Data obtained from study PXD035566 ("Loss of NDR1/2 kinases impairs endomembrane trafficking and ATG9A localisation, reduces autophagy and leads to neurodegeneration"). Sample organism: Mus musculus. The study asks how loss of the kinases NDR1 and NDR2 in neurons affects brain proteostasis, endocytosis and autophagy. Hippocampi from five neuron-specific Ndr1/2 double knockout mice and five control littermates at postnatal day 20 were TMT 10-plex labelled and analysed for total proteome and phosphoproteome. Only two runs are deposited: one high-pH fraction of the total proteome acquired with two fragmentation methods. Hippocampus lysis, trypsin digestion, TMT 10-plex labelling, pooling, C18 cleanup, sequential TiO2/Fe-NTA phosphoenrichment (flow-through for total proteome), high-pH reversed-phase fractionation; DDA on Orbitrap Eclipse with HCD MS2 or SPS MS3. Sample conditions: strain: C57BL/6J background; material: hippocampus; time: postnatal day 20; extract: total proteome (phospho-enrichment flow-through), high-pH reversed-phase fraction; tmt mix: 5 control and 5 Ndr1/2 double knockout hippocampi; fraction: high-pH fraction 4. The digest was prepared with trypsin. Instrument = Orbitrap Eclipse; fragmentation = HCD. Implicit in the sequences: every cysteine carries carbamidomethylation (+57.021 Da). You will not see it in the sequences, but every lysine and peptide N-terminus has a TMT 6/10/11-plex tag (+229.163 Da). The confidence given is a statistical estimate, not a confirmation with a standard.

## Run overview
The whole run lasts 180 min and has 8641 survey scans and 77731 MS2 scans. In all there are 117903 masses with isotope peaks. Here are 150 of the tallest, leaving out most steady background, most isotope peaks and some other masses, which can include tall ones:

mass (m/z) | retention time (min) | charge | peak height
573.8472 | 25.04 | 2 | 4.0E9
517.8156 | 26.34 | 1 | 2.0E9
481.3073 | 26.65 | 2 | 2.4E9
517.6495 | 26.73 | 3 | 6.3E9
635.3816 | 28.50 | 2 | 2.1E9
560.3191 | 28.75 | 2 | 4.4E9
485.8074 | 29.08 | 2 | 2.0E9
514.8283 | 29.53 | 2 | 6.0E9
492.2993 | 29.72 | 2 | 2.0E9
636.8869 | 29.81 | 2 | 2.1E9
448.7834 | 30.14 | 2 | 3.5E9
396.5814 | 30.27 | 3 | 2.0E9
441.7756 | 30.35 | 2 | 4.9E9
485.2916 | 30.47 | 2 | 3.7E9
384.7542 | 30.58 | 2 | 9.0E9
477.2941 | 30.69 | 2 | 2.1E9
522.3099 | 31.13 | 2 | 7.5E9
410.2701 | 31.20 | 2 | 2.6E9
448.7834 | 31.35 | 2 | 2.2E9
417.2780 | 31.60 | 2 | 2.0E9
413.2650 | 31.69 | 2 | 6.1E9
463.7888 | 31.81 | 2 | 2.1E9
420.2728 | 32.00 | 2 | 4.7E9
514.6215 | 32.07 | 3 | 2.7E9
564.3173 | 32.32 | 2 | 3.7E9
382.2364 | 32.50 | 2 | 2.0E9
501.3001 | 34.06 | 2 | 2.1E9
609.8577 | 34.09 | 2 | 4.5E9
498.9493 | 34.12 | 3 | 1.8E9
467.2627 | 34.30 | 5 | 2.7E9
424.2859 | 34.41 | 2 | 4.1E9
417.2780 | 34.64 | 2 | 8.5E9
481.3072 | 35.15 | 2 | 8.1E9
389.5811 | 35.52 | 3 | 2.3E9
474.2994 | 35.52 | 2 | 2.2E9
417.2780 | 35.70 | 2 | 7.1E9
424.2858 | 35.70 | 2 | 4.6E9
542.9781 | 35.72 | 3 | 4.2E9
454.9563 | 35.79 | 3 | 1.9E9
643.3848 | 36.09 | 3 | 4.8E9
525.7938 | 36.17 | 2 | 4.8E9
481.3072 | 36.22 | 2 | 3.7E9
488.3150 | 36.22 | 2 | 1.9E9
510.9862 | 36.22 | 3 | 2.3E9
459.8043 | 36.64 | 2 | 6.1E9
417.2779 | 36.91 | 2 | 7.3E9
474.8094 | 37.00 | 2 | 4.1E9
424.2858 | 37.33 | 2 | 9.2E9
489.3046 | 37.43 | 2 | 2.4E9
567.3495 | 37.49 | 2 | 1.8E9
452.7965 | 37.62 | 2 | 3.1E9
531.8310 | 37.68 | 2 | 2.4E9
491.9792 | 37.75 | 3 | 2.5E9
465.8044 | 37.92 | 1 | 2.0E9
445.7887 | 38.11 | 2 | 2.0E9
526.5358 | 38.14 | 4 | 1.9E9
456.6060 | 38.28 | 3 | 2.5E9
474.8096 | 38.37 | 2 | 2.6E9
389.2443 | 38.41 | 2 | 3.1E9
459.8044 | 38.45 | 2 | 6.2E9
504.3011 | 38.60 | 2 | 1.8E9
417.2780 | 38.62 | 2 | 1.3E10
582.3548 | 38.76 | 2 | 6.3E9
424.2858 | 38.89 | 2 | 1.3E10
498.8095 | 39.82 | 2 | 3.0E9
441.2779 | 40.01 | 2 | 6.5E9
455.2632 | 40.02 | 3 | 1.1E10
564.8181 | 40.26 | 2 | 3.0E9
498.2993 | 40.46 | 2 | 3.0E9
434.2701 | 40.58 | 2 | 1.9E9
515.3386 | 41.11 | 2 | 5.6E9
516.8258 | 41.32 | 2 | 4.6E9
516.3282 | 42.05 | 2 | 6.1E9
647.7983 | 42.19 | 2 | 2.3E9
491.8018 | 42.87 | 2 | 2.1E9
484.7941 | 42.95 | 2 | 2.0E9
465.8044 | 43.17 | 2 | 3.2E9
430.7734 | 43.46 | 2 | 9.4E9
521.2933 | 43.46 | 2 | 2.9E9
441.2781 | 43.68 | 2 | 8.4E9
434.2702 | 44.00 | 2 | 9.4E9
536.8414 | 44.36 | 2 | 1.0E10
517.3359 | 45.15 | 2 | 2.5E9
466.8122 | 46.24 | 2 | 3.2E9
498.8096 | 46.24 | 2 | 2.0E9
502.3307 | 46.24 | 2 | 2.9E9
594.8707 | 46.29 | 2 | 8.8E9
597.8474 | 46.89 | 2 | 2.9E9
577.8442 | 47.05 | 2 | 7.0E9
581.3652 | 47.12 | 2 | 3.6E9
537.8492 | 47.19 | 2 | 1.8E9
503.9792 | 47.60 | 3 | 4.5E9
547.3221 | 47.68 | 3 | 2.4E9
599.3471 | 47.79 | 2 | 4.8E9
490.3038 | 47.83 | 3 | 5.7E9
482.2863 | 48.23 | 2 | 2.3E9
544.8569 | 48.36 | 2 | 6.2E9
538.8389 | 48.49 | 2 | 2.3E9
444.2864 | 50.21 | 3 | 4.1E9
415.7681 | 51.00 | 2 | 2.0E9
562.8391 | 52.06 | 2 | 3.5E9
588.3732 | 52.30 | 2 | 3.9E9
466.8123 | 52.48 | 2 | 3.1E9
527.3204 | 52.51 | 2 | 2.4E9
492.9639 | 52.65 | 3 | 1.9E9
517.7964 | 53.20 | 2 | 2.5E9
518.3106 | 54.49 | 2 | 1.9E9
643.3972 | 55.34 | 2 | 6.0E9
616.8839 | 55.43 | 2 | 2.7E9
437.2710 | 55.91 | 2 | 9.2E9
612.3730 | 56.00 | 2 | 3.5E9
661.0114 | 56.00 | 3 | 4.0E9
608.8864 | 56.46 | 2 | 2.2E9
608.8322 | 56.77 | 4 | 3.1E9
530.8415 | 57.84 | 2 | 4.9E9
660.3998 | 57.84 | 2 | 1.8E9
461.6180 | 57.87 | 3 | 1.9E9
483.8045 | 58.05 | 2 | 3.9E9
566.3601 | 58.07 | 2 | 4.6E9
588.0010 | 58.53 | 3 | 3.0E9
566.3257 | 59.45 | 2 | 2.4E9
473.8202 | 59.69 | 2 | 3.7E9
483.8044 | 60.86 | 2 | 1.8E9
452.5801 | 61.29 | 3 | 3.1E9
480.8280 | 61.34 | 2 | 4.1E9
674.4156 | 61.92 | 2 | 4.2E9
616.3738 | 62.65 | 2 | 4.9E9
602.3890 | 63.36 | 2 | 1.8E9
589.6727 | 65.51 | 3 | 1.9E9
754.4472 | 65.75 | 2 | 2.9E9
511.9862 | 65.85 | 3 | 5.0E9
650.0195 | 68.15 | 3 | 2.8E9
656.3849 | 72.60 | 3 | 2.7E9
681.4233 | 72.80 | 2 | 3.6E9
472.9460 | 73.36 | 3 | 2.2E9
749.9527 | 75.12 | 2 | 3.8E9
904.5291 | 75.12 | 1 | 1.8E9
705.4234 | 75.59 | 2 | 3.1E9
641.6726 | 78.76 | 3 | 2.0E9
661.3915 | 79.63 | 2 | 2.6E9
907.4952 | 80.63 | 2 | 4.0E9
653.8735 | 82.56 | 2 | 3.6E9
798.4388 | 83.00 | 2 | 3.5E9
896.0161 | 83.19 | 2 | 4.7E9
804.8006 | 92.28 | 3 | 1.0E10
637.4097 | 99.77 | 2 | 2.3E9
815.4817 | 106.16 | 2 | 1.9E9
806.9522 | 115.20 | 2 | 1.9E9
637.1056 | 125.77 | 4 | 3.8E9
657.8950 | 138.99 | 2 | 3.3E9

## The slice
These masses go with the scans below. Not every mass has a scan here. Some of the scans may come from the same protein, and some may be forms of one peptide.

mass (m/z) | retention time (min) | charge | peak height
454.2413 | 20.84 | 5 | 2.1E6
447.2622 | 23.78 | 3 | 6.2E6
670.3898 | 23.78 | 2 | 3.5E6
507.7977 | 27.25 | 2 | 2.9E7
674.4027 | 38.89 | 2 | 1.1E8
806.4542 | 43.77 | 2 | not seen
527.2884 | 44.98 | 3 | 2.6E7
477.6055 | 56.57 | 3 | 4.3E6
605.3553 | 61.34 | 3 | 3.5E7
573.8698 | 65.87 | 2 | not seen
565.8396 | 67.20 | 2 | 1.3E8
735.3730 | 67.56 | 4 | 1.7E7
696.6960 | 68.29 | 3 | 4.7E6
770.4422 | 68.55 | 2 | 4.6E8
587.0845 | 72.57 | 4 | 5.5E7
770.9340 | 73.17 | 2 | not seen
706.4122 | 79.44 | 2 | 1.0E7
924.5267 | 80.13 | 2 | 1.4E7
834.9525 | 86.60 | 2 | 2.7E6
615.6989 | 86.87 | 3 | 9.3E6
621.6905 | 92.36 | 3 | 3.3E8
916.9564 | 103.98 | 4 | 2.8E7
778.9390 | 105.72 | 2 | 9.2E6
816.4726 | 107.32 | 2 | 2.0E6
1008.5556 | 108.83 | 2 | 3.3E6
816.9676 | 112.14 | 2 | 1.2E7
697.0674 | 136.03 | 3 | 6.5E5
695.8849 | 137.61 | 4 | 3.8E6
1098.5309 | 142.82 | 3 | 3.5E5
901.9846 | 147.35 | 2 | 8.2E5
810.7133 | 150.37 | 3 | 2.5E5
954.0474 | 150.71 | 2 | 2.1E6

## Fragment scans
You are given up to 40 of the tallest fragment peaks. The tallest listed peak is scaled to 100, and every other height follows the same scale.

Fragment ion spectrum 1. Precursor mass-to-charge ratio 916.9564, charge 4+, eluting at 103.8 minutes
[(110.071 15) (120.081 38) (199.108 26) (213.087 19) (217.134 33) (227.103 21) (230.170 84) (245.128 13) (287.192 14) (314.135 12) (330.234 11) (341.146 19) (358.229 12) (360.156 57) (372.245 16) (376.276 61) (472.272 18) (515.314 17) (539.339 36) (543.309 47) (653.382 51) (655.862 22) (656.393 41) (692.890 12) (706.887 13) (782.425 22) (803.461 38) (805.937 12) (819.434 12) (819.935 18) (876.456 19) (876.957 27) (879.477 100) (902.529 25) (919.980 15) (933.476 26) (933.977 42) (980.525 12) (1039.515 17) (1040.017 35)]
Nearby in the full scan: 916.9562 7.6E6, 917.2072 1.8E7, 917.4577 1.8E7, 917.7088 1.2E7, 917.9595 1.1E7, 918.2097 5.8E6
Top hit: GAGGALFVHRDTPENNPDTPFDFTPENYK
Assignment confidence: very strong, 99%
Close rivals: none in contention
Source protein: NADH dehydrogenase [ubiquinone] flavoprotein 2, mitochondrial (Ndufv2, Q9D6J6)
Fragment assignments:
  110.071 immonium H
  120.081 immonium F
  199.108 TP internal
  213.087 PD internal
  217.134 PF-CO internal
  227.103 PE internal
  230.170 tag ion
  245.128 PF internal
  287.192 b1
  314.135 DTP internal
  330.234 a2
  341.146 PEN internal
  358.229 b2
  360.156 PFD internal
  376.276 y1
  472.272 b4
  515.314 a5
  539.339 y2
  543.309 b5
  653.382 y3
  655.862 b11++
  656.393 b6
  782.425 y4
  803.461 b7
  819.434 b14++
  819.935 b14++ isotope
  876.456 b15++
  876.957 b15++ isotope
  879.477 y5
  902.529 b8
  933.476 b16++
  933.977 b16++ isotope
  980.525 y6
  1039.515 b18++
  1040.017 b18++ isotope

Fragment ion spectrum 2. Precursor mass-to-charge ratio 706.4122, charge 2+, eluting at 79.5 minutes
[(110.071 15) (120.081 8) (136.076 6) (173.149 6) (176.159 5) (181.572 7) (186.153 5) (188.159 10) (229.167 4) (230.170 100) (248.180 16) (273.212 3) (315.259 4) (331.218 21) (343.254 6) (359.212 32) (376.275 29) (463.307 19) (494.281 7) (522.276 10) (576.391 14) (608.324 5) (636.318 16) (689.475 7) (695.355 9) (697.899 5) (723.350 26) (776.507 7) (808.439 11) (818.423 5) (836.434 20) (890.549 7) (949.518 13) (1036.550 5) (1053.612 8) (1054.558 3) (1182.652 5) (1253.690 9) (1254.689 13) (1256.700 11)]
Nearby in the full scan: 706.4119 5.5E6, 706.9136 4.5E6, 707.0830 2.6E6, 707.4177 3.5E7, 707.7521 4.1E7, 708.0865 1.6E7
Top hit: EYNSLLSK
Assignment confidence: very strong, 99%
Close rivals: none in contention
Source protein: Rho GTPase-activating protein 21 (Arhgap21, B7ZCJ1)
Fragment assignments:
  136.076 immonium Y
  230.170 tag ion
  331.218 a1
  359.212 b1
  376.275 y1
  463.307 y2
  494.281 a2
  522.276 b2
  576.391 y3
  608.324 a3
  636.318 b3
  689.475 y4
  695.355 a4
  697.899 precursor-NH3++
  723.350 b4
  776.507 y5
  808.439 a5
  818.423 b5-H2O
  836.434 b5
  890.549 y6
  949.518 b6
  1036.550 b7
  1053.612 y7

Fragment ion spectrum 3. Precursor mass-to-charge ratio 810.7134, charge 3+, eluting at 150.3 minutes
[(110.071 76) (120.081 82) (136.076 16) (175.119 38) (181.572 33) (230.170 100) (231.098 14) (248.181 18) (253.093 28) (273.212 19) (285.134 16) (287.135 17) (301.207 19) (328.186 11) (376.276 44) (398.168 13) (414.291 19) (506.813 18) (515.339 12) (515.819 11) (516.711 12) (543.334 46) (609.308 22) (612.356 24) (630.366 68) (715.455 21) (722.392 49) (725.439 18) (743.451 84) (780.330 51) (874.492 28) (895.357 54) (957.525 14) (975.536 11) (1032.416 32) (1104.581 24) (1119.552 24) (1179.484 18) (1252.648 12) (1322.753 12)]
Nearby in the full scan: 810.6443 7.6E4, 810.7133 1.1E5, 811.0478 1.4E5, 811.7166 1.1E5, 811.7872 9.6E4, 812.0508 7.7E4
Top hit: ALESLMTEFFHDCTTNER
Assignment confidence: very strong, 99%
Close rivals: none in contention
Source protein: Exportin-6 (Xpo6, Q924Z6)
Fragment assignments:
  110.071 immonium H
  120.081 immonium F
  175.119 y1
  230.170 tag ion
  231.098 TE internal
  253.093 HD internal
  273.212 a1
  285.134 FH internal
  287.135 y2-NH3
  301.207 b1
  414.291 b2
  515.339 a3
  516.711 y8++
  543.334 b3
  612.356 b4-H2O
  630.366 b4
  715.455 a5
  725.439 b5-H2O
  743.451 b5
  780.330 y6
  874.492 b6
  895.357 y7
  957.525 b7-H2O
  975.536 b7
  1032.416 y8
  1104.581 b8
  1179.484 y9

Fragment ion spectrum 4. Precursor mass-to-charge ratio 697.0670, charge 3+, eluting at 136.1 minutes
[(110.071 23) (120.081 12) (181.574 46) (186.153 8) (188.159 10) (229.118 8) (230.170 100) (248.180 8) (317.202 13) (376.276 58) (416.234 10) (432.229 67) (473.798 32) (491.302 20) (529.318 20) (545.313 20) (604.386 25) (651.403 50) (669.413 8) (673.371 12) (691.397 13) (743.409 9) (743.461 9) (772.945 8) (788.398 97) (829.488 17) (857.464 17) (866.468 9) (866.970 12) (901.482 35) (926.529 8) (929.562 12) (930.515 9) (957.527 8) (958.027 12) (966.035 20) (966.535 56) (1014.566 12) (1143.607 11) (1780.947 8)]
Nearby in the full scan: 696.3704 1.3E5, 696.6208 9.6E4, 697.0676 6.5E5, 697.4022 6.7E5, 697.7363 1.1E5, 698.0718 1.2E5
Top hit: SDIQDLLESVRLDK
Assignment confidence: very strong, 99%
Close rivals: none in contention
Source protein: Cytospin-A (Specc1l, Q2KN98)
Fragment assignments:
  229.118 DI internal
  230.170 tag ion
  317.202 b1
  376.276 y1
  432.229 b2
  473.798 y6++
  491.302 y2
  529.318 y7-H2O++
  545.313 b3
  604.386 y3
  651.403 y9++
  673.371 b4
  691.397 precursor-NH3+++
  743.409 b11++
  743.461 y4-NH3
  772.945 y11++
  788.398 b5
  829.488 y12++
  857.464 b13++
  901.482 b6
  929.562 y6-NH3
  1014.566 b7
  1143.607 b8

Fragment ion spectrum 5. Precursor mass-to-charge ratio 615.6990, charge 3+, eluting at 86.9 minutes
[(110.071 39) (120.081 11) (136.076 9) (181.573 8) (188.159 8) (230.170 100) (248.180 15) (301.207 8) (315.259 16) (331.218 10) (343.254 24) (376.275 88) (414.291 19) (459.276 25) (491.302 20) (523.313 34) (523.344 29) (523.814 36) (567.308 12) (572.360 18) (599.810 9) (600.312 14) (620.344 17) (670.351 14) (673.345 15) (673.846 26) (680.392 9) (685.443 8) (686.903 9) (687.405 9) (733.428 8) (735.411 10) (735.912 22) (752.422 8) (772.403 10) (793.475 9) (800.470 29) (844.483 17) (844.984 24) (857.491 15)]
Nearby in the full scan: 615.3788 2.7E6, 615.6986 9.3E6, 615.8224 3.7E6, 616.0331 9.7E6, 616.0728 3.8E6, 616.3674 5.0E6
Top hit: LATGLDGVRIEN[Deamidated]K
Assignment confidence: very strong, 99%
Close rivals: none in contention
Source protein: Opioid binding protein/cell adhesion molecule-like (Opcml, G5E8G3)
Fragment assignments:
  230.170 tag ion
  315.259 a1
  343.254 b1
  376.275 y1
  414.291 b2
  491.302 y2
  523.313 y7++
  523.814 y7++ isotope
  572.360 b4
  620.344 y3
  685.443 b5
  733.428 y4
  735.411 b12++
  800.470 b6
  857.491 b7

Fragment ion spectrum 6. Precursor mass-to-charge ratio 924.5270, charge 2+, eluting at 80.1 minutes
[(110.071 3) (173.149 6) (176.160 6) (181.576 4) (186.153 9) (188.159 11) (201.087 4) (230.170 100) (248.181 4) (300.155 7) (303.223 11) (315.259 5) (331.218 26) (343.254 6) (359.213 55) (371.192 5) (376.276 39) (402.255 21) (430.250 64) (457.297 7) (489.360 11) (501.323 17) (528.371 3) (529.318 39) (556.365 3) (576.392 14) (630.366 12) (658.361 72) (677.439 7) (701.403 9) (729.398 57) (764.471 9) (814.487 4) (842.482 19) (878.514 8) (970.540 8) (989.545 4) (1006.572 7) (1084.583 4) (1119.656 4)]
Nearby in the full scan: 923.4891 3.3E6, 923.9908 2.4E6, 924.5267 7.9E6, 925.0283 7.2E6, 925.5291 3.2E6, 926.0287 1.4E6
Top hit: EAVEAIQNSTSIK
Assignment confidence: very strong, 99%
Close rivals: none in contention
Source protein: Cullin-4B (Cul4b, A2A432)
Fragment assignments:
  201.087 EA internal
  230.170 tag ion
  300.155 AVE internal
  331.218 a1
  359.213 b1
  371.192 AVEA internal
  376.276 y1
  402.255 a2
  430.250 b2
  489.360 y2
  501.323 a3
  529.318 b3
  576.392 y3
  630.366 a4
  658.361 b4
  677.439 y4
  701.403 a5
  729.398 b5
  764.471 y5
  814.487 a6
  842.482 b6
  878.514 y6
  970.540 b7
  989.545 y7-NH3
  1006.572 y7
  1084.583 b8
  1119.656 y8

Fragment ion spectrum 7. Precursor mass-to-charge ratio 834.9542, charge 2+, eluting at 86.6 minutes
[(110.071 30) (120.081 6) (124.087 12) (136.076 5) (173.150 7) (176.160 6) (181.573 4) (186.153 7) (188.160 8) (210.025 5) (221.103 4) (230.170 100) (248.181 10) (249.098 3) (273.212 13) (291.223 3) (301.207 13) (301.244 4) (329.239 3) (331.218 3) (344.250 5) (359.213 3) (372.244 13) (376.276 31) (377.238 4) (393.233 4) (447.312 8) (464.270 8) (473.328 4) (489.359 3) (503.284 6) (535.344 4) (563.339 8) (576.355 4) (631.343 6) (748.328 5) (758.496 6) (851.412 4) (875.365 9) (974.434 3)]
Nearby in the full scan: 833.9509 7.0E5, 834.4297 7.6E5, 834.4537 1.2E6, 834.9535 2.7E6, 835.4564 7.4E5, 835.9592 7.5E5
Top hit: AAMQFGDTEIK
Assignment confidence: very strong, 99%
Close rivals: none in contention
Source protein: Heat shock 70 kDa protein 12B (Hspa12b, Q9CZJ2)
Fragment assignments:
  120.081 immonium F
  230.170 tag ion
  273.212 a1
  301.207 b1
  344.250 a2
  372.244 b2
  376.276 y1
  489.359 y2
  503.284 b3
  631.343 b4

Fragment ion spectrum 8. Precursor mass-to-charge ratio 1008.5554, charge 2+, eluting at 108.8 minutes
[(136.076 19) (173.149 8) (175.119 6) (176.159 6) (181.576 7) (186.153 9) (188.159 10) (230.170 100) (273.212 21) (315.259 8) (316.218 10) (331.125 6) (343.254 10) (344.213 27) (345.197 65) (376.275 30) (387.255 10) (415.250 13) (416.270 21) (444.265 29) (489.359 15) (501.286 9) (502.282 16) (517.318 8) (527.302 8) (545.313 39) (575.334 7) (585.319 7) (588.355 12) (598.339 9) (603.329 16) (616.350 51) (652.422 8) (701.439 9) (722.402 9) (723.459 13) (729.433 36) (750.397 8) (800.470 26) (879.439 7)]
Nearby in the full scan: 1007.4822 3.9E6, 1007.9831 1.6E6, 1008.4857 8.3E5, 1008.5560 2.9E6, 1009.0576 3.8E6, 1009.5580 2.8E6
Top hit: DVTALAYSQDAYLK
Assignment confidence: very strong, 99%
Close rivals: none in contention
Source protein: Rho GTPase-activating protein 21 (Arhgap21, B7ZCJ1)
Fragment assignments:
  136.076 immonium Y
  230.170 tag ion
  331.125 SQD internal
  345.197 b1
  376.275 y1
  416.270 a2
  444.265 b2
  489.359 y2
  517.318 a3
  545.313 b3
  588.355 a4
  598.339 b4-H2O
  616.350 b4
  652.422 y3
  701.439 a5
  723.459 y4
  729.433 b5
  800.470 b6

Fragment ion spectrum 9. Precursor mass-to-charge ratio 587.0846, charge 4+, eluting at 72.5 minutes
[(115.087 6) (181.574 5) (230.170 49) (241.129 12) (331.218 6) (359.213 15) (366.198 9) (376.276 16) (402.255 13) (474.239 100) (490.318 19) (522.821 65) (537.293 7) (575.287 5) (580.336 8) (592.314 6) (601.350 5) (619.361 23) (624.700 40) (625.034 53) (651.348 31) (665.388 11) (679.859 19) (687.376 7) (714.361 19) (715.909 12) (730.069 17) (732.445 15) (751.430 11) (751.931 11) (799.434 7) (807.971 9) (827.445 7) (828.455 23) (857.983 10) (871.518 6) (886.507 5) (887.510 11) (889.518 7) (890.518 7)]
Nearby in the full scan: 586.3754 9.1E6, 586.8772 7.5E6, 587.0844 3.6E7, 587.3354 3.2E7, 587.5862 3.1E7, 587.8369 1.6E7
Top hit: EDTRLATGLDGVRIENK
Assignment confidence: very strong, 99%
Close rivals: none in contention
Source protein: Opioid binding protein/cell adhesion molecule-like (Opcml, G5E8G3)
Fragment assignments:
  230.170 tag ion
  331.218 a1
  359.213 b1
  366.198 b4++
  376.276 y1
  474.239 b2
  490.318 y2
  522.821 y7++
  537.293 b8++
  575.287 b3
  580.336 y8++
  601.350 y3-H2O
  619.361 y3
  624.700 y15+++
  625.034 y15+++ isotope
  651.348 b10++
  665.388 y10++
  679.859 b11++
  714.361 b4-NH3
  715.909 y11++
  732.445 y4
  751.430 y12++
  751.931 y12++ isotope
  807.971 y13++
  827.445 b5-NH3
  871.518 y5-NH3

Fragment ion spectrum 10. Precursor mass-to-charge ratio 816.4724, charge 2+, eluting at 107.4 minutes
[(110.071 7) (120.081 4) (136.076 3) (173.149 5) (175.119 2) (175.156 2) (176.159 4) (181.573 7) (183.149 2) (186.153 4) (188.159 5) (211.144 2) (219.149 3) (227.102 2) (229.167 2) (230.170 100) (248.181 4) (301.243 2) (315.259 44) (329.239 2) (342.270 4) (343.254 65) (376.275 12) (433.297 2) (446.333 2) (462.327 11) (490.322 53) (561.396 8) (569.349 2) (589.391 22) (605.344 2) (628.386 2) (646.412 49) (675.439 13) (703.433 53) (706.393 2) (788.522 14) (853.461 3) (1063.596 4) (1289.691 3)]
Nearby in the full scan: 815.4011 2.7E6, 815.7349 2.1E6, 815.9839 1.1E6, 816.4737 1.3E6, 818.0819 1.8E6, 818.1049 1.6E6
Top hit: LPEPLFTNDK
Assignment confidence: strong, 90%
Close rivals: LPEPLFTDNK - very weak, 5%
Source protein: Rho GTPase-activating protein 21 (Arhgap21, B7ZCJ1)
Fragment assignments (best match):
  120.081 immonium F
  230.170 tag ion
  315.259 a1
  343.254 b1
  376.275 y1
  569.349 b3
  605.344 y3
  706.393 y4
  853.461 y5
  1063.596 y7
  1289.691 y9

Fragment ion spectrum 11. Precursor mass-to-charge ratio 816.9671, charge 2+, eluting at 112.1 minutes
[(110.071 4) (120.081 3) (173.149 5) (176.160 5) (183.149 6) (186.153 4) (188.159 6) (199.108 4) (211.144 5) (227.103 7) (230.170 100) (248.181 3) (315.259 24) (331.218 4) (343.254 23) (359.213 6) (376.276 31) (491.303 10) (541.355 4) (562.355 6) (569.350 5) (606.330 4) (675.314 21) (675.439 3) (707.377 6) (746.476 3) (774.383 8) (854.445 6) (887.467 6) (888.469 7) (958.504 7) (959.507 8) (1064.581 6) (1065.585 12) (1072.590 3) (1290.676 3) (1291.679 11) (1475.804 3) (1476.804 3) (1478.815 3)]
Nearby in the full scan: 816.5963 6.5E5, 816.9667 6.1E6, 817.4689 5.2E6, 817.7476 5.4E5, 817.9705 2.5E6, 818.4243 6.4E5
Top hit: LPEPLFTDDK
Assignment confidence: strong, 90%
Close rivals: none in contention
Fragment assignments:
  120.081 immonium F
  230.170 tag ion
  315.259 a1
  343.254 b1
  376.276 y1
  491.303 y2
  541.355 a3
  569.350 b3
  606.330 y3
  707.377 y4
  854.445 y5
  1064.581 y7
  1290.676 y9

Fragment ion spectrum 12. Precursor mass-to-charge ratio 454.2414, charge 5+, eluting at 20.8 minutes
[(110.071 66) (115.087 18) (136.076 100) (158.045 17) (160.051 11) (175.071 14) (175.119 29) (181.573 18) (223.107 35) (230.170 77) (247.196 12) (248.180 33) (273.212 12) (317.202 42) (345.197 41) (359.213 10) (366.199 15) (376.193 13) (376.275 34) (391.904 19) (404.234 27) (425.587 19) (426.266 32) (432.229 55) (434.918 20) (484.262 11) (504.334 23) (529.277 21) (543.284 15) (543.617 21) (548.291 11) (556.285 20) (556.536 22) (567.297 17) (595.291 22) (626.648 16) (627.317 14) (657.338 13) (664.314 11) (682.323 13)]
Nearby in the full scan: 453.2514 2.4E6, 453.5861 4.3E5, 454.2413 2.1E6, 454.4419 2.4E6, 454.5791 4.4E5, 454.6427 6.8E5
Top hit: no reliable match

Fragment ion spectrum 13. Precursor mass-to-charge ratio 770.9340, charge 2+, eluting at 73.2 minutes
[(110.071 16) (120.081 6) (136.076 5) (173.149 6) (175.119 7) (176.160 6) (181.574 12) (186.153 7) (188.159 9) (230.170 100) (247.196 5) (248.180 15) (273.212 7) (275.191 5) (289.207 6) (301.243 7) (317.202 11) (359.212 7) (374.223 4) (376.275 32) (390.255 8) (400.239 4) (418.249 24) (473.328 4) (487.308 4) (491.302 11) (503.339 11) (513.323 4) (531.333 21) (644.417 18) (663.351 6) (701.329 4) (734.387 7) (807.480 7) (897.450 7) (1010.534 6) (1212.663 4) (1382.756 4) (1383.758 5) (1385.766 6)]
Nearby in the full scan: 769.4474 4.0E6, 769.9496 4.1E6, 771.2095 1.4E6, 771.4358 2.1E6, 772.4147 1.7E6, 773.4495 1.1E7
Top hit: STILYAGN[Deamidated]DK
Assignment confidence: strong, 95%
Close rivals: none in contention
Source protein: Opioid binding protein/cell adhesion molecule-like (Opcml, G5E8G3)
Fragment assignments:
  136.076 immonium Y
  230.170 tag ion
  289.207 a1
  317.202 b1
  376.275 y1
  390.255 a2
  400.239 b2-H2O
  418.249 b2
  491.302 y2
  503.339 a3
  513.323 b3-H2O
  531.333 b3
  644.417 b4
  663.351 y4
  734.387 y5
  807.480 b5
  897.450 y6
  1010.534 y7

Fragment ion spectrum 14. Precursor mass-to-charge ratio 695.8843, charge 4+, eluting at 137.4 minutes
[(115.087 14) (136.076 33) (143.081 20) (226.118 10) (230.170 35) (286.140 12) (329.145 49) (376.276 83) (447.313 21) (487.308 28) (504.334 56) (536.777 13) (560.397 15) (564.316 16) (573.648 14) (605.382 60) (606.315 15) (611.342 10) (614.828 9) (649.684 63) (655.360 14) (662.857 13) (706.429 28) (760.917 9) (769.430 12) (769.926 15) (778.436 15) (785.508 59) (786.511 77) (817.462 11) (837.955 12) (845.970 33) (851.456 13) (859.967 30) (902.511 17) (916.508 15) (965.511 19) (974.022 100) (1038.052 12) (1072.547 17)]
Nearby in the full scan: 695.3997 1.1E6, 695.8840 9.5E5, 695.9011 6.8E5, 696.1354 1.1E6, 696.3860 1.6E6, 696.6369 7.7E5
Top hit: RLEEEADRLITYLDQTTQK
Assignment confidence: very strong, 99%
Close rivals: none in contention
Source protein: Cullin-4B (Cul4b, A2A432)
Fragment assignments:
  136.076 immonium Y
  230.170 tag ion
  376.276 y1
  487.308 y2-NH3
  504.334 y2
  536.777 b7++
  573.648 b12+++
  605.382 y3
  606.315 b8-NH3++
  611.342 b13+++
  614.828 b8++
  649.684 b14+++
  662.857 b9-NH3++
  706.429 y4
  769.430 b11-H2O++
  769.926 b11-NH3++
  778.436 b11++
  817.462 y5-NH3
  851.456 b12-NH3++
  859.967 b12++
  916.508 b13++
  965.511 b14-NH3++
  974.022 b14++
  1038.052 b15++
  1072.547 b7

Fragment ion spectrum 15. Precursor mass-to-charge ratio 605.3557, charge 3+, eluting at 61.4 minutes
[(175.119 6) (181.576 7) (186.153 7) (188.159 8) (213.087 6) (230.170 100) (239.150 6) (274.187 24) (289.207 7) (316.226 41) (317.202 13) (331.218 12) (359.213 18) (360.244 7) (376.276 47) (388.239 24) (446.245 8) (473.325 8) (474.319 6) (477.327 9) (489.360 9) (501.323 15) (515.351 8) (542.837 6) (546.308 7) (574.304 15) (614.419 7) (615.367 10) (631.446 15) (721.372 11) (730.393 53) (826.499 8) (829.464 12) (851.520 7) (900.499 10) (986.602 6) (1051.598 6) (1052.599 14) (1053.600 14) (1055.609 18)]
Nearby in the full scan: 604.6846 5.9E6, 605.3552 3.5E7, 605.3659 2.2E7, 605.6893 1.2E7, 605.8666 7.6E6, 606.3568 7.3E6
Top hit: SALNDVAAPDVRK
Assignment confidence: very strong, 99%
Close rivals: none in contention
Source protein: Opioid binding protein/cell adhesion molecule-like (Opcml, G5E8G3)
Fragment assignments:
  213.087 PD internal
  230.170 tag ion
  289.207 a1
  316.226 y3++
  317.202 b1
  360.244 a2
  376.276 y1
  388.239 b2
  473.325 a3
  501.323 b3
  515.351 y2-NH3
  542.837 y8++
  614.419 y3-NH3
  615.367 b4
  631.446 y3
  730.393 b5
  826.499 y5-NH3
  829.464 b6
  900.499 b7

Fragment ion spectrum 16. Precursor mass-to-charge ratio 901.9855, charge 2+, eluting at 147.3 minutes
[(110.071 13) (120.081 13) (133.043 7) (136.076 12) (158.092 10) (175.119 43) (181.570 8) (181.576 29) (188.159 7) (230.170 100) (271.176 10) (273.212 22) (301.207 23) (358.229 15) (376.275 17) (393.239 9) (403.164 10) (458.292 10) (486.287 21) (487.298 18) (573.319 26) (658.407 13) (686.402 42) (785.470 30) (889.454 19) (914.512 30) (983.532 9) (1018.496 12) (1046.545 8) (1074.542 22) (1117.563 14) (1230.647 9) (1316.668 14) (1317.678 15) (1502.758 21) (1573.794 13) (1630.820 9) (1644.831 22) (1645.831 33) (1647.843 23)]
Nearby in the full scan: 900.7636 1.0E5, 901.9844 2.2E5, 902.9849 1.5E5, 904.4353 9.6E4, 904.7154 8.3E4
Top hit: AGQSLVECLEQALR
Assignment confidence: very strong, 99%
Close rivals: none in contention
Source protein: Ectonucleoside triphosphate diphosphohydrolase 2 (Entpd2, O55026)
Fragment assignments:
  133.043 immonium C(cam)
  158.092 y1-NH3
  175.119 y1
  230.170 tag ion
  271.176 y2-NH3
  273.212 a1
  301.207 b1
  358.229 b2
  403.164 ECL internal
  458.292 a3
  486.287 b3
  487.298 y4
  573.319 b4
  658.407 a5
  686.402 b5
  785.470 b6
  889.454 y7
  914.512 b7
  1018.496 y8
  1046.545 a8
  1074.542 b8
  1117.563 y9
  1230.647 y10
  1316.668 b10
  1317.678 y11
  1502.758 y13

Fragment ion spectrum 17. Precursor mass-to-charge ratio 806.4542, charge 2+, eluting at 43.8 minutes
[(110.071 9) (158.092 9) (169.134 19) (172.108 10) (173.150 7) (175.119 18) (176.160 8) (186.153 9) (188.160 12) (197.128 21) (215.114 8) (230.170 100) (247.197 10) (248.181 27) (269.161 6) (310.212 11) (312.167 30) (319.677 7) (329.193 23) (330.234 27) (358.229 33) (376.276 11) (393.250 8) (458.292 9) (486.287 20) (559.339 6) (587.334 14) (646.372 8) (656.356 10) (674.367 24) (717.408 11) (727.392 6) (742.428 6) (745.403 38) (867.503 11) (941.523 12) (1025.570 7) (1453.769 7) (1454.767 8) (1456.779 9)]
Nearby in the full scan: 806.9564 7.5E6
Top hit: QQTSAPVLTQPGR
Assignment confidence: very strong, 99%
Close rivals: none in contention
Source protein: Rho GTPase-activating protein 21 (Arhgap21, B7ZCJ1)
Fragment assignments:
  158.092 y1-NH3
  169.134 PV-CO internal
  175.119 y1
  197.128 PV internal
  215.114 y2-NH3
  230.170 tag ion
  310.212 PVL internal
  312.167 y3-NH3
  329.193 y3
  330.234 a1
  358.229 b1
  458.292 a2
  486.287 b2
  559.339 a3
  587.334 b3
  646.372 a4
  656.356 b4-H2O
  674.367 b4
  717.408 a5
  727.392 b5-H2O
  745.403 b5
  867.503 y8
  941.523 b7
  1025.570 y10

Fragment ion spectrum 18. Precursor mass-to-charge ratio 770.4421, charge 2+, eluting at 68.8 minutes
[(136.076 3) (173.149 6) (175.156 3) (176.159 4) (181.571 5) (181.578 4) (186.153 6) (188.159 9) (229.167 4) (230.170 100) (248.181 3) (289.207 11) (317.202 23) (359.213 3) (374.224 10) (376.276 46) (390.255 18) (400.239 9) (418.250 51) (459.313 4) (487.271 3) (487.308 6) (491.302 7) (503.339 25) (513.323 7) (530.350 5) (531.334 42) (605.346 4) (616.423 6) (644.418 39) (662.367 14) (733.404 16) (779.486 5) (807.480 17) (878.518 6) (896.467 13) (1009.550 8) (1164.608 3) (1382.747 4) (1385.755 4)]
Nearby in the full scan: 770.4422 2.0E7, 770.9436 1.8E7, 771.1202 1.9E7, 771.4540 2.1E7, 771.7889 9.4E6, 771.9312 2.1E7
Compared with scan 13, the neutral mass is about 0.98 Da lighter. The peaks in common include scan 13's b1, b2, b3, b4, b5, y1 and y2. Shifted by that mass: scan 13's y4 to 662.367, y5 to 733.404, y6 to 896.467, y7 to 1009.550.
Top hit: STILYAGNDK
Assignment confidence: very strong, 99%
Close rivals: none in contention
Source protein: Opioid binding protein/cell adhesion molecule-like (Opcml, G5E8G3)
Fragment assignments:
  136.076 immonium Y
  230.170 tag ion
  289.207 a1
  317.202 b1
  376.276 y1
  390.255 a2
  400.239 b2-H2O
  418.250 b2
  491.302 y2
  503.339 a3
  513.323 b3-H2O
  531.334 b3
  605.346 y3
  616.423 a4
  644.418 b4
  662.367 y4
  733.404 y5
  779.486 a5
  807.480 b5
  878.518 b6
  896.467 y6
  1009.550 y7
  1164.608 b9

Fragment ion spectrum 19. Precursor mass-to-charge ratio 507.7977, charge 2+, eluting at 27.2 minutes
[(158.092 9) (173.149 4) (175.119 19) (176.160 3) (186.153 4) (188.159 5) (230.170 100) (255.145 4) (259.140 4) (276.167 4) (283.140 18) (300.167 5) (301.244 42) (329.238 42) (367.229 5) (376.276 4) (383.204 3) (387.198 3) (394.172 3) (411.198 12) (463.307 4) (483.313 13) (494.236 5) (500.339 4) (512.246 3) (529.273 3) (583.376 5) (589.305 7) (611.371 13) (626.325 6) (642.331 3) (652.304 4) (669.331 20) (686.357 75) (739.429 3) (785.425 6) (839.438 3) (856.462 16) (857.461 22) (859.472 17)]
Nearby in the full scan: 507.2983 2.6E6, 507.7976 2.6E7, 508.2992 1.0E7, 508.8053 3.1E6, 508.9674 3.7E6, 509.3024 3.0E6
Top hit: VPGQQTR
Assignment confidence: very strong, 99%
Close rivals: none in contention
Source protein: Ectonucleoside triphosphate diphosphohydrolase 2 (Entpd2, O55026)
Fragment assignments:
  158.092 y1-NH3
  175.119 y1
  230.170 tag ion
  259.140 y2-NH3
  276.167 y2
  283.140 PGQ internal
  301.244 a1
  329.238 b1
  387.198 y3-NH3
  411.198 PGQQ internal
  483.313 b3
  512.246 PGQQT internal
  583.376 a4
  589.305 y5
  611.371 b4
  669.331 y6-NH3
  686.357 y6
  739.429 b5

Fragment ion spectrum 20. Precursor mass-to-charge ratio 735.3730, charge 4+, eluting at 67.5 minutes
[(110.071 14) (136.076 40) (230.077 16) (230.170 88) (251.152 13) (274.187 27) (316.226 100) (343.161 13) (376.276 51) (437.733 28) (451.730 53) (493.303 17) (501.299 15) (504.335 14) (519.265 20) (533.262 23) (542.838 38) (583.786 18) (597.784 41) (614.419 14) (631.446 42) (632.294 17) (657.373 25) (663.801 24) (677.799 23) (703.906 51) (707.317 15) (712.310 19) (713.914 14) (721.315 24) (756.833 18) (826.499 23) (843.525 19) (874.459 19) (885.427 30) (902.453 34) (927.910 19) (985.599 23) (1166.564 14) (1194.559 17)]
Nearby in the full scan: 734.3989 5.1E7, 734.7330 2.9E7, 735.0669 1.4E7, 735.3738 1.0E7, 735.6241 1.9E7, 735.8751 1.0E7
Relative to scan 15, the neutral mass is about 1124.42 Da heavier. The peaks in common include that scan's y1, y3, y3++ and y8++.
Top hit: RDQSGEYECSALNDVAAPDVRK
Assignment confidence: very strong, 99%
Close rivals: none in contention
Source protein: Opioid binding protein/cell adhesion molecule-like (Opcml, G5E8G3)
Fragment assignments:
  136.076 immonium Y
  230.077 ND internal
  230.170 tag ion
  251.152 b2++
  316.226 y3++
  343.161 LND internal
  376.276 y1
  451.730 b6++
  493.303 y7++
  501.299 b2
  533.262 b7++
  542.838 y8++
  597.784 b8++
  614.419 y3-NH3
  631.446 y3
  657.373 y10++
  677.799 b9++
  712.310 b10-H2O++
  713.914 y11++
  721.315 b10++
  756.833 b11++
  826.499 y5-NH3
  843.525 y5
  874.459 a6
  885.427 b6-NH3
  902.453 b6
  927.910 b14++
  985.599 y7
  1166.564 a8
  1194.559 b8

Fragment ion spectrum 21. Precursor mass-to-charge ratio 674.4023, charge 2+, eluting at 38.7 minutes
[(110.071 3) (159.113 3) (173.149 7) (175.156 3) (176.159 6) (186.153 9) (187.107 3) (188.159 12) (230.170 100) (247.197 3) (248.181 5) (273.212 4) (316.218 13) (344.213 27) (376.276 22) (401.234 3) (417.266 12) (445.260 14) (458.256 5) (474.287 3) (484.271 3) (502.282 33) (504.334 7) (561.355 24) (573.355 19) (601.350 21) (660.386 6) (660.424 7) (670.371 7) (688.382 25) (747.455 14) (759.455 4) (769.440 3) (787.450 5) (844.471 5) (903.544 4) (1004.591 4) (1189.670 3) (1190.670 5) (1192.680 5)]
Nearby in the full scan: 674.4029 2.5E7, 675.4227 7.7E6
Top hit: NTGVSVGQK
Assignment confidence: very strong, 99%
Close rivals: none in contention
Source protein: Opioid binding protein/cell adhesion molecule-like (Opcml, G5E8G3)
Fragment assignments:
  159.113 VS-CO internal
  187.107 VS internal
  230.170 tag ion
  316.218 a1
  344.213 b1
  376.276 y1
  417.266 a2
  445.260 b2
  474.287 a3
  484.271 b3-H2O
  502.282 b3
  504.334 y2
  561.355 y3
  573.355 a4
  601.350 b4
  660.386 a5
  660.424 y4
  670.371 b5-H2O
  688.382 b5
  747.455 y5
  759.455 a6
  769.440 b6-H2O
  787.450 b6
  844.471 b7
  903.544 y7
  1004.591 y8

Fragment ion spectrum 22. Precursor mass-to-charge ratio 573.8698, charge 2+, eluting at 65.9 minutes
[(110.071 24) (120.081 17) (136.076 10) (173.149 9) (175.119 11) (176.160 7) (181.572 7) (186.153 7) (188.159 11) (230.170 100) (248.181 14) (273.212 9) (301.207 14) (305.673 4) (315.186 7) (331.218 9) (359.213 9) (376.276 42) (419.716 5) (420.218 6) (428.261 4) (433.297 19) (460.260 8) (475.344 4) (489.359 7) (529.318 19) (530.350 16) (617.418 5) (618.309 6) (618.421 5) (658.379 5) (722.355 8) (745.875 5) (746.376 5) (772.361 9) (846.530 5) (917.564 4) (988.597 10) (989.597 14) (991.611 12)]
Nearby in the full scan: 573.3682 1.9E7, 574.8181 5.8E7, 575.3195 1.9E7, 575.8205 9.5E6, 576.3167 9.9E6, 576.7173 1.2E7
Top hit: unidentified

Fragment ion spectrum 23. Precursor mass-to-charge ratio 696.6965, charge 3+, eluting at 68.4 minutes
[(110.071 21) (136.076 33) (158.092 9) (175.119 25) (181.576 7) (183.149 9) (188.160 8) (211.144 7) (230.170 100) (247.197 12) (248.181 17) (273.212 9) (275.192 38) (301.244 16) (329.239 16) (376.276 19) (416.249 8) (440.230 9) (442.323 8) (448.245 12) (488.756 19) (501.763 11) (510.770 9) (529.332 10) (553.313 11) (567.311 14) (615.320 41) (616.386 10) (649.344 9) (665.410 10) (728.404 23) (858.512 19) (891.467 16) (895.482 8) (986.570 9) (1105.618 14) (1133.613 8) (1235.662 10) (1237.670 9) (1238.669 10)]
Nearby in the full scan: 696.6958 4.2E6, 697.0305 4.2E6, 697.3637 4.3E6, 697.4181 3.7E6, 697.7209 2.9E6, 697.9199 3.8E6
Top hit: DRYASTPLYLGATAGM[Oxidation]R
Assignment confidence: weak, 60%
Close rivals: none in contention
Source protein: Ectonucleoside triphosphate diphosphohydrolase 2 (Entpd2, O55026), if the peptide is right
Fragment assignments:
  136.076 immonium Y
  158.092 y1-NH3
  175.119 y1
  181.576 y3-NH3++
  230.170 tag ion
  501.763 b7-H2O++
  510.770 b7++
  567.311 b8++
  615.320 y7-CH4SO
  728.404 y8-CH4SO
  891.467 y9-CH4SO
  1105.618 a8
  1133.613 b8

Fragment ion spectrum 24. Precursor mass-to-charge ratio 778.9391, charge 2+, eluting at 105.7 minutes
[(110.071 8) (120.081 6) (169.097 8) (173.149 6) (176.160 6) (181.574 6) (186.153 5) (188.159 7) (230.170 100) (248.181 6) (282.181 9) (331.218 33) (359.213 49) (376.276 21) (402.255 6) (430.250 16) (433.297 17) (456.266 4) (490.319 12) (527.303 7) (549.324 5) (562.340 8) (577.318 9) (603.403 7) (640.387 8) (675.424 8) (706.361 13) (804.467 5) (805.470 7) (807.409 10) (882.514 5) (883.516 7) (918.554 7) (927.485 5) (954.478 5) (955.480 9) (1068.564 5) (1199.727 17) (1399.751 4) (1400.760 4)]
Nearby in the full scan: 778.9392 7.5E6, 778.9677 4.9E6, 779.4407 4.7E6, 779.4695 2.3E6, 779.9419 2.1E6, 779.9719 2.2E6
Top hit: EAFETFINK
Assignment confidence: very strong, 99%
Close rivals: none in contention
Source protein: Cullin-4B (Cul4b, A2A432)
Fragment assignments:
  120.081 immonium F
  230.170 tag ion
  331.218 a1
  359.213 b1
  376.276 y1
  402.255 a2
  430.250 b2
  490.319 y2
  549.324 a3
  577.318 b3
  603.403 y3
  706.361 b4
  807.409 b5
  954.478 b6
Another precursor seems to contribute: EPALLELEGK (2+, m/z 778.97): y2 433.297, b2 456.266, b3 527.303, y3 562.340, b4 640.387, y4 675.424, y5 804.467, b6 882.514

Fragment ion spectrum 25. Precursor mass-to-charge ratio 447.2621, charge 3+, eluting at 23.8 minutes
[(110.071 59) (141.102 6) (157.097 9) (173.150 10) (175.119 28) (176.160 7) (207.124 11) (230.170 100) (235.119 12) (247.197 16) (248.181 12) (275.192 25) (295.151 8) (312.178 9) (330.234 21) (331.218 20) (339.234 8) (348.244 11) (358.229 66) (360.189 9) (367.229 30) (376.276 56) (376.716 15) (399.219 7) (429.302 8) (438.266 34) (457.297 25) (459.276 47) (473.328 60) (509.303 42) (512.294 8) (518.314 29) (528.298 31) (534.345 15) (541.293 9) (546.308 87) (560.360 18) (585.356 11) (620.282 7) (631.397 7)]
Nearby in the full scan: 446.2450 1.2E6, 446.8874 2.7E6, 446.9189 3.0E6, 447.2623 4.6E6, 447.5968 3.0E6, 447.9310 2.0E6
Top hit: TQSPHSPK
Assignment confidence: very strong, 99%
Close rivals: none in contention
Source protein: Rho GTPase-activating protein 21 (Arhgap21, B7ZCJ1)
Fragment assignments:
  110.071 immonium H
  207.124 PH-CO internal
  230.170 tag ion
  235.119 PH internal
  331.218 b1
  376.276 y1
  459.276 b2
  473.328 y2
  518.314 a3
  528.298 b3-H2O
  546.308 b3
  560.360 y3

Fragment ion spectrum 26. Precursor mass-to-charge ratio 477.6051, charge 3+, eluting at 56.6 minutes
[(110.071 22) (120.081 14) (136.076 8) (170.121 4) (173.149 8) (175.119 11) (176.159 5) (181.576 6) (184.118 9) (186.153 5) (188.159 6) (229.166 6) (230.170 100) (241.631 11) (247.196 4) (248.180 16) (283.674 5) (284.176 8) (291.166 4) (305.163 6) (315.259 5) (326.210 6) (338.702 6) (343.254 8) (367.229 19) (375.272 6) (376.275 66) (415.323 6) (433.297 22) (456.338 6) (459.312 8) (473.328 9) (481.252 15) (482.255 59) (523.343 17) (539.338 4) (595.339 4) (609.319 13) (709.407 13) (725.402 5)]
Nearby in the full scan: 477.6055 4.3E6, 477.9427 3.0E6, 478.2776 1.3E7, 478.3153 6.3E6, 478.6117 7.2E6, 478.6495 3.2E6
Top hit: not identified

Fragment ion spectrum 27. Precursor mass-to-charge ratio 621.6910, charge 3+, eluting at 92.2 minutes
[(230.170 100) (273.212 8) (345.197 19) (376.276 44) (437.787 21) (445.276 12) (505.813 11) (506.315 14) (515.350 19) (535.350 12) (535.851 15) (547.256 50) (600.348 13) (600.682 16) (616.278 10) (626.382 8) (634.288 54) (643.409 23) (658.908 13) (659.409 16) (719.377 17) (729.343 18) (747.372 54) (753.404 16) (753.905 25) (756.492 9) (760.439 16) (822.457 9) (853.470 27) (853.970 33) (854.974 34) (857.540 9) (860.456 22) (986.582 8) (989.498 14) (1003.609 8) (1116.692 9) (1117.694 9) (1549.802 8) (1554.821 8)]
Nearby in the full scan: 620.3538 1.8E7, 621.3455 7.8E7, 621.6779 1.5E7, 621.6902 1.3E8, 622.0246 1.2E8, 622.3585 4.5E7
Top hit: DSDSILETLQRK
Assignment confidence: very strong, 99%
Close rivals: none in contention
Source protein: NADH dehydrogenase [ubiquinone] flavoprotein 2, mitochondrial (Ndufv2, Q9D6J6)
Fragment assignments:
  230.170 tag ion
  345.197 b1
  376.276 y1
  437.787 y5++
  515.350 y2-NH3
  547.256 b3
  616.278 b4-H2O
  634.288 b4
  643.409 y3-NH3
  658.908 y9++
  659.409 y9++ isotope
  719.377 a5
  747.372 b5
  756.492 y4-NH3
  857.540 y5-NH3
  860.456 b6
  986.582 y6-NH3
  989.498 b7
  1003.609 y6
  1116.692 y7
  1117.694 y7 isotope

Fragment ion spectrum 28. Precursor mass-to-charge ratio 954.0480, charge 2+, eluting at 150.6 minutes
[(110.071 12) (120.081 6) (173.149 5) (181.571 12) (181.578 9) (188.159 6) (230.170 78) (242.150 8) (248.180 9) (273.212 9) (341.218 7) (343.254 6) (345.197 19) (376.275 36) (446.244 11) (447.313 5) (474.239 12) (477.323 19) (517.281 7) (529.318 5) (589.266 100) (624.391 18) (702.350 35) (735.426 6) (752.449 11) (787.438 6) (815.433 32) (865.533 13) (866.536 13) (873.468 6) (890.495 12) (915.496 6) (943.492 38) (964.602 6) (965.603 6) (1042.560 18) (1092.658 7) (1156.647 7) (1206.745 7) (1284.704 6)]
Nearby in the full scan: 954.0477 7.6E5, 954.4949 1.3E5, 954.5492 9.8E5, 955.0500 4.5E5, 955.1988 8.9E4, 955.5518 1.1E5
Top hit: DEDILQVLQFTK
Assignment confidence: very strong, 99%
Close rivals: none in contention
Source protein: Rho GTPase-activating protein 21 (Arhgap21, B7ZCJ1)
Fragment assignments:
  120.081 immonium F
  230.170 tag ion
  242.150 LQ internal
  341.218 LQV internal
  345.197 b1
  376.275 y1
  446.244 a2
  474.239 b2
  477.323 y2
  589.266 b3
  624.391 y3
  702.350 b4
  735.426 y4-NH3
  752.449 y4
  787.438 a5
  815.433 b5
  865.533 y5
  866.536 y5 isotope
  915.496 a6
  943.492 b6
  964.602 y6
  965.603 y6 isotope
  1042.560 b7
  1092.658 y7

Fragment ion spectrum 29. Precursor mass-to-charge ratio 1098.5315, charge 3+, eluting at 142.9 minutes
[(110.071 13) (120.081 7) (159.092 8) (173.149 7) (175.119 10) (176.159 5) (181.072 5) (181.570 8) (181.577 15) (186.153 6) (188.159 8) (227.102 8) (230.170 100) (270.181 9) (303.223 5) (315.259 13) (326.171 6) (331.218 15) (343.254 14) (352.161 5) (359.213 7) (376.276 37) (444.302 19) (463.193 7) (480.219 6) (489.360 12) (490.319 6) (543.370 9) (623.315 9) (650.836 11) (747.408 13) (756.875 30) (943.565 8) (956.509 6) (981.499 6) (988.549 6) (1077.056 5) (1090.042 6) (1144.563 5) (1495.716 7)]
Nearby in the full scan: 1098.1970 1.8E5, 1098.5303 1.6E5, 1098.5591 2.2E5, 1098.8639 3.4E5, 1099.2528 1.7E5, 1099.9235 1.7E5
Top hit: LTTSDCECLFQAEDRDDMLSWIK isolated at M+2
Assignment confidence: weak, 60%
Close rivals: none in contention
Source protein: Rho GTPase-activating protein 21 (Arhgap21, B7ZCJ1), if the peptide is right
Fragment assignments:
  120.081 immonium F
  159.092 immonium W
  230.170 tag ion
  315.259 a1
  343.254 b1
  376.276 y1
  444.302 b2
  489.360 y2
  747.408 b5

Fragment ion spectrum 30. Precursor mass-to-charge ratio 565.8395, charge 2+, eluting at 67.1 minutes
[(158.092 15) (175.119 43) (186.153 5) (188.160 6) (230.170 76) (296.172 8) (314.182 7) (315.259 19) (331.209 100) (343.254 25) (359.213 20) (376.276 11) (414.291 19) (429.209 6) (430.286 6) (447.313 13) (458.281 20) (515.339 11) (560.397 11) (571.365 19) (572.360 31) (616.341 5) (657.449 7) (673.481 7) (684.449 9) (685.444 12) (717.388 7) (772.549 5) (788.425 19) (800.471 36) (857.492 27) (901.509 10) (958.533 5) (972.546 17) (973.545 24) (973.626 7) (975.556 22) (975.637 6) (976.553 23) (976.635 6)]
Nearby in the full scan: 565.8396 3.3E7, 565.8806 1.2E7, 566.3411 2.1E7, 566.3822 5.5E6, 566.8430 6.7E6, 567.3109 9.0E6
Relative to scan 5, this peptide measures about 714.41 Da lighter. The peaks in common include that scan's b1, b2, b4, b5, b6 and b7.
Top hit: LATGLDGVR
Assignment confidence: very strong, 99%
Close rivals: none in contention
Source protein: Opioid binding protein/cell adhesion molecule-like (Opcml, G5E8G3)
Fragment assignments:
  158.092 y1-NH3
  175.119 y1
  230.170 tag ion
  314.182 y3-NH3
  315.259 a1
  331.209 y3
  343.254 b1
  414.291 b2
  429.209 y4-NH3
  515.339 b3
  572.360 b4
  616.341 y6
  657.449 a5
  685.444 b5
  717.388 y7
  788.425 y8
  800.471 b6
  857.492 b7

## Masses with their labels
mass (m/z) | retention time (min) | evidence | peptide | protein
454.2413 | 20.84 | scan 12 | unknown | -
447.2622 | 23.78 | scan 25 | TQSPHSPK | Arhgap21
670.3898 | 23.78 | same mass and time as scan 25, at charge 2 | TQSPHSPK | Arhgap21
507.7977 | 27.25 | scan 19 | VPGQQTR | Entpd2
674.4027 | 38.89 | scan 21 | NTGVSVGQK | Opcml
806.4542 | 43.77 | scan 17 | QQTSAPVLTQPGR | Arhgap21
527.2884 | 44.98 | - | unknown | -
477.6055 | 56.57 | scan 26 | unknown | -
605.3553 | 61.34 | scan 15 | SALNDVAAPDVRK | Opcml
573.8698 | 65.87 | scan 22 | unknown | -
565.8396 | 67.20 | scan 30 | LATGLDGVR | Opcml
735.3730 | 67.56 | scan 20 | RDQSGEYECSALNDVAAPDVRK | Opcml
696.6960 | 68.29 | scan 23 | DRYASTPLYLGATAGM[Oxidation]R (uncertain) | Entpd2, if the peptide is right
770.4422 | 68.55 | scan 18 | STILYAGNDK | Opcml
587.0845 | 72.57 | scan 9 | EDTRLATGLDGVRIENK | Opcml
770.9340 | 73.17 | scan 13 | STILYAGN[Deamidated]DK | Opcml
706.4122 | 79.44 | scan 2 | EYNSLLSK | Arhgap21
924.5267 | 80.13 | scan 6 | EAVEAIQNSTSIK | Cul4b
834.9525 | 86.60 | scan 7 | AAMQFGDTEIK | Hspa12b
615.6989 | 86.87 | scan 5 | LATGLDGVRIEN[Deamidated]K | Opcml
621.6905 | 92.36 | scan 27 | DSDSILETLQRK | Ndufv2
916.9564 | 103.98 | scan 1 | GAGGALFVHRDTPENNPDTPFDFTPENYK | Ndufv2
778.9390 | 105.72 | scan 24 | EAFETFINK | Cul4b
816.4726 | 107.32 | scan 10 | LPEPLFTNDK | Arhgap21
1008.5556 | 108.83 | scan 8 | DVTALAYSQDAYLK | Arhgap21
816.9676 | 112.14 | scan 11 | LPEPLFTDDK | -
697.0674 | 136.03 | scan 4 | SDIQDLLESVRLDK | Specc1l
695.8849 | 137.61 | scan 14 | RLEEEADRLITYLDQTTQK | Cul4b
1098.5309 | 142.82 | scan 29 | LTTSDCECLFQAEDRDDMLSWIK isolated at M+2 (uncertain) | Arhgap21, if the peptide is right
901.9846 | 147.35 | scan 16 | AGQSLVECLEQALR | Entpd2
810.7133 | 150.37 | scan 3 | ALESLMTEFFHDCTTNER | Xpo6
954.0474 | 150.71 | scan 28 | DEDILQVLQFTK | Arhgap21

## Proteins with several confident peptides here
- Scans 1 and 27: 2 peptides of NADH dehydrogenase [ubiquinone] flavoprotein 2, mitochondrial (Ndufv2, Q9D6J6). These scans cover residues 32-60 and 143-154 of its 248 residues.
- Scans 2, 8, 10, 17, 25 and 28: 6 peptides of Rho GTPase-activating protein 21 (Arhgap21, B7ZCJ1). These scans cover residues 165-190, 236-248, 1064-1071, 1098-1105 and 1234-1243 of its 1955 residues. Scan 29 may belong here too.
- Scans 5, 9, 13, 15, 18, 20, 21 and 30: 7 peptides of Opioid binding protein/cell adhesion molecule-like (Opcml, G5E8G3). These scans cover residues 72-81, 194-215, 231-239 and 259-275 of its 345 residues.
- Scans 6, 14 and 24: 3 peptides of Cullin-4B (Cul4b, A2A432). These scans cover residues 279-291, 477-495 and 603-611 of its 970 residues.
- Scans 16 and 19: 2 peptides of Ectonucleoside triphosphate diphosphohydrolase 2 (Entpd2, O55026). These scans cover residues 92-105 and 388-394 of its 495 residues. Scan 23 may belong here too.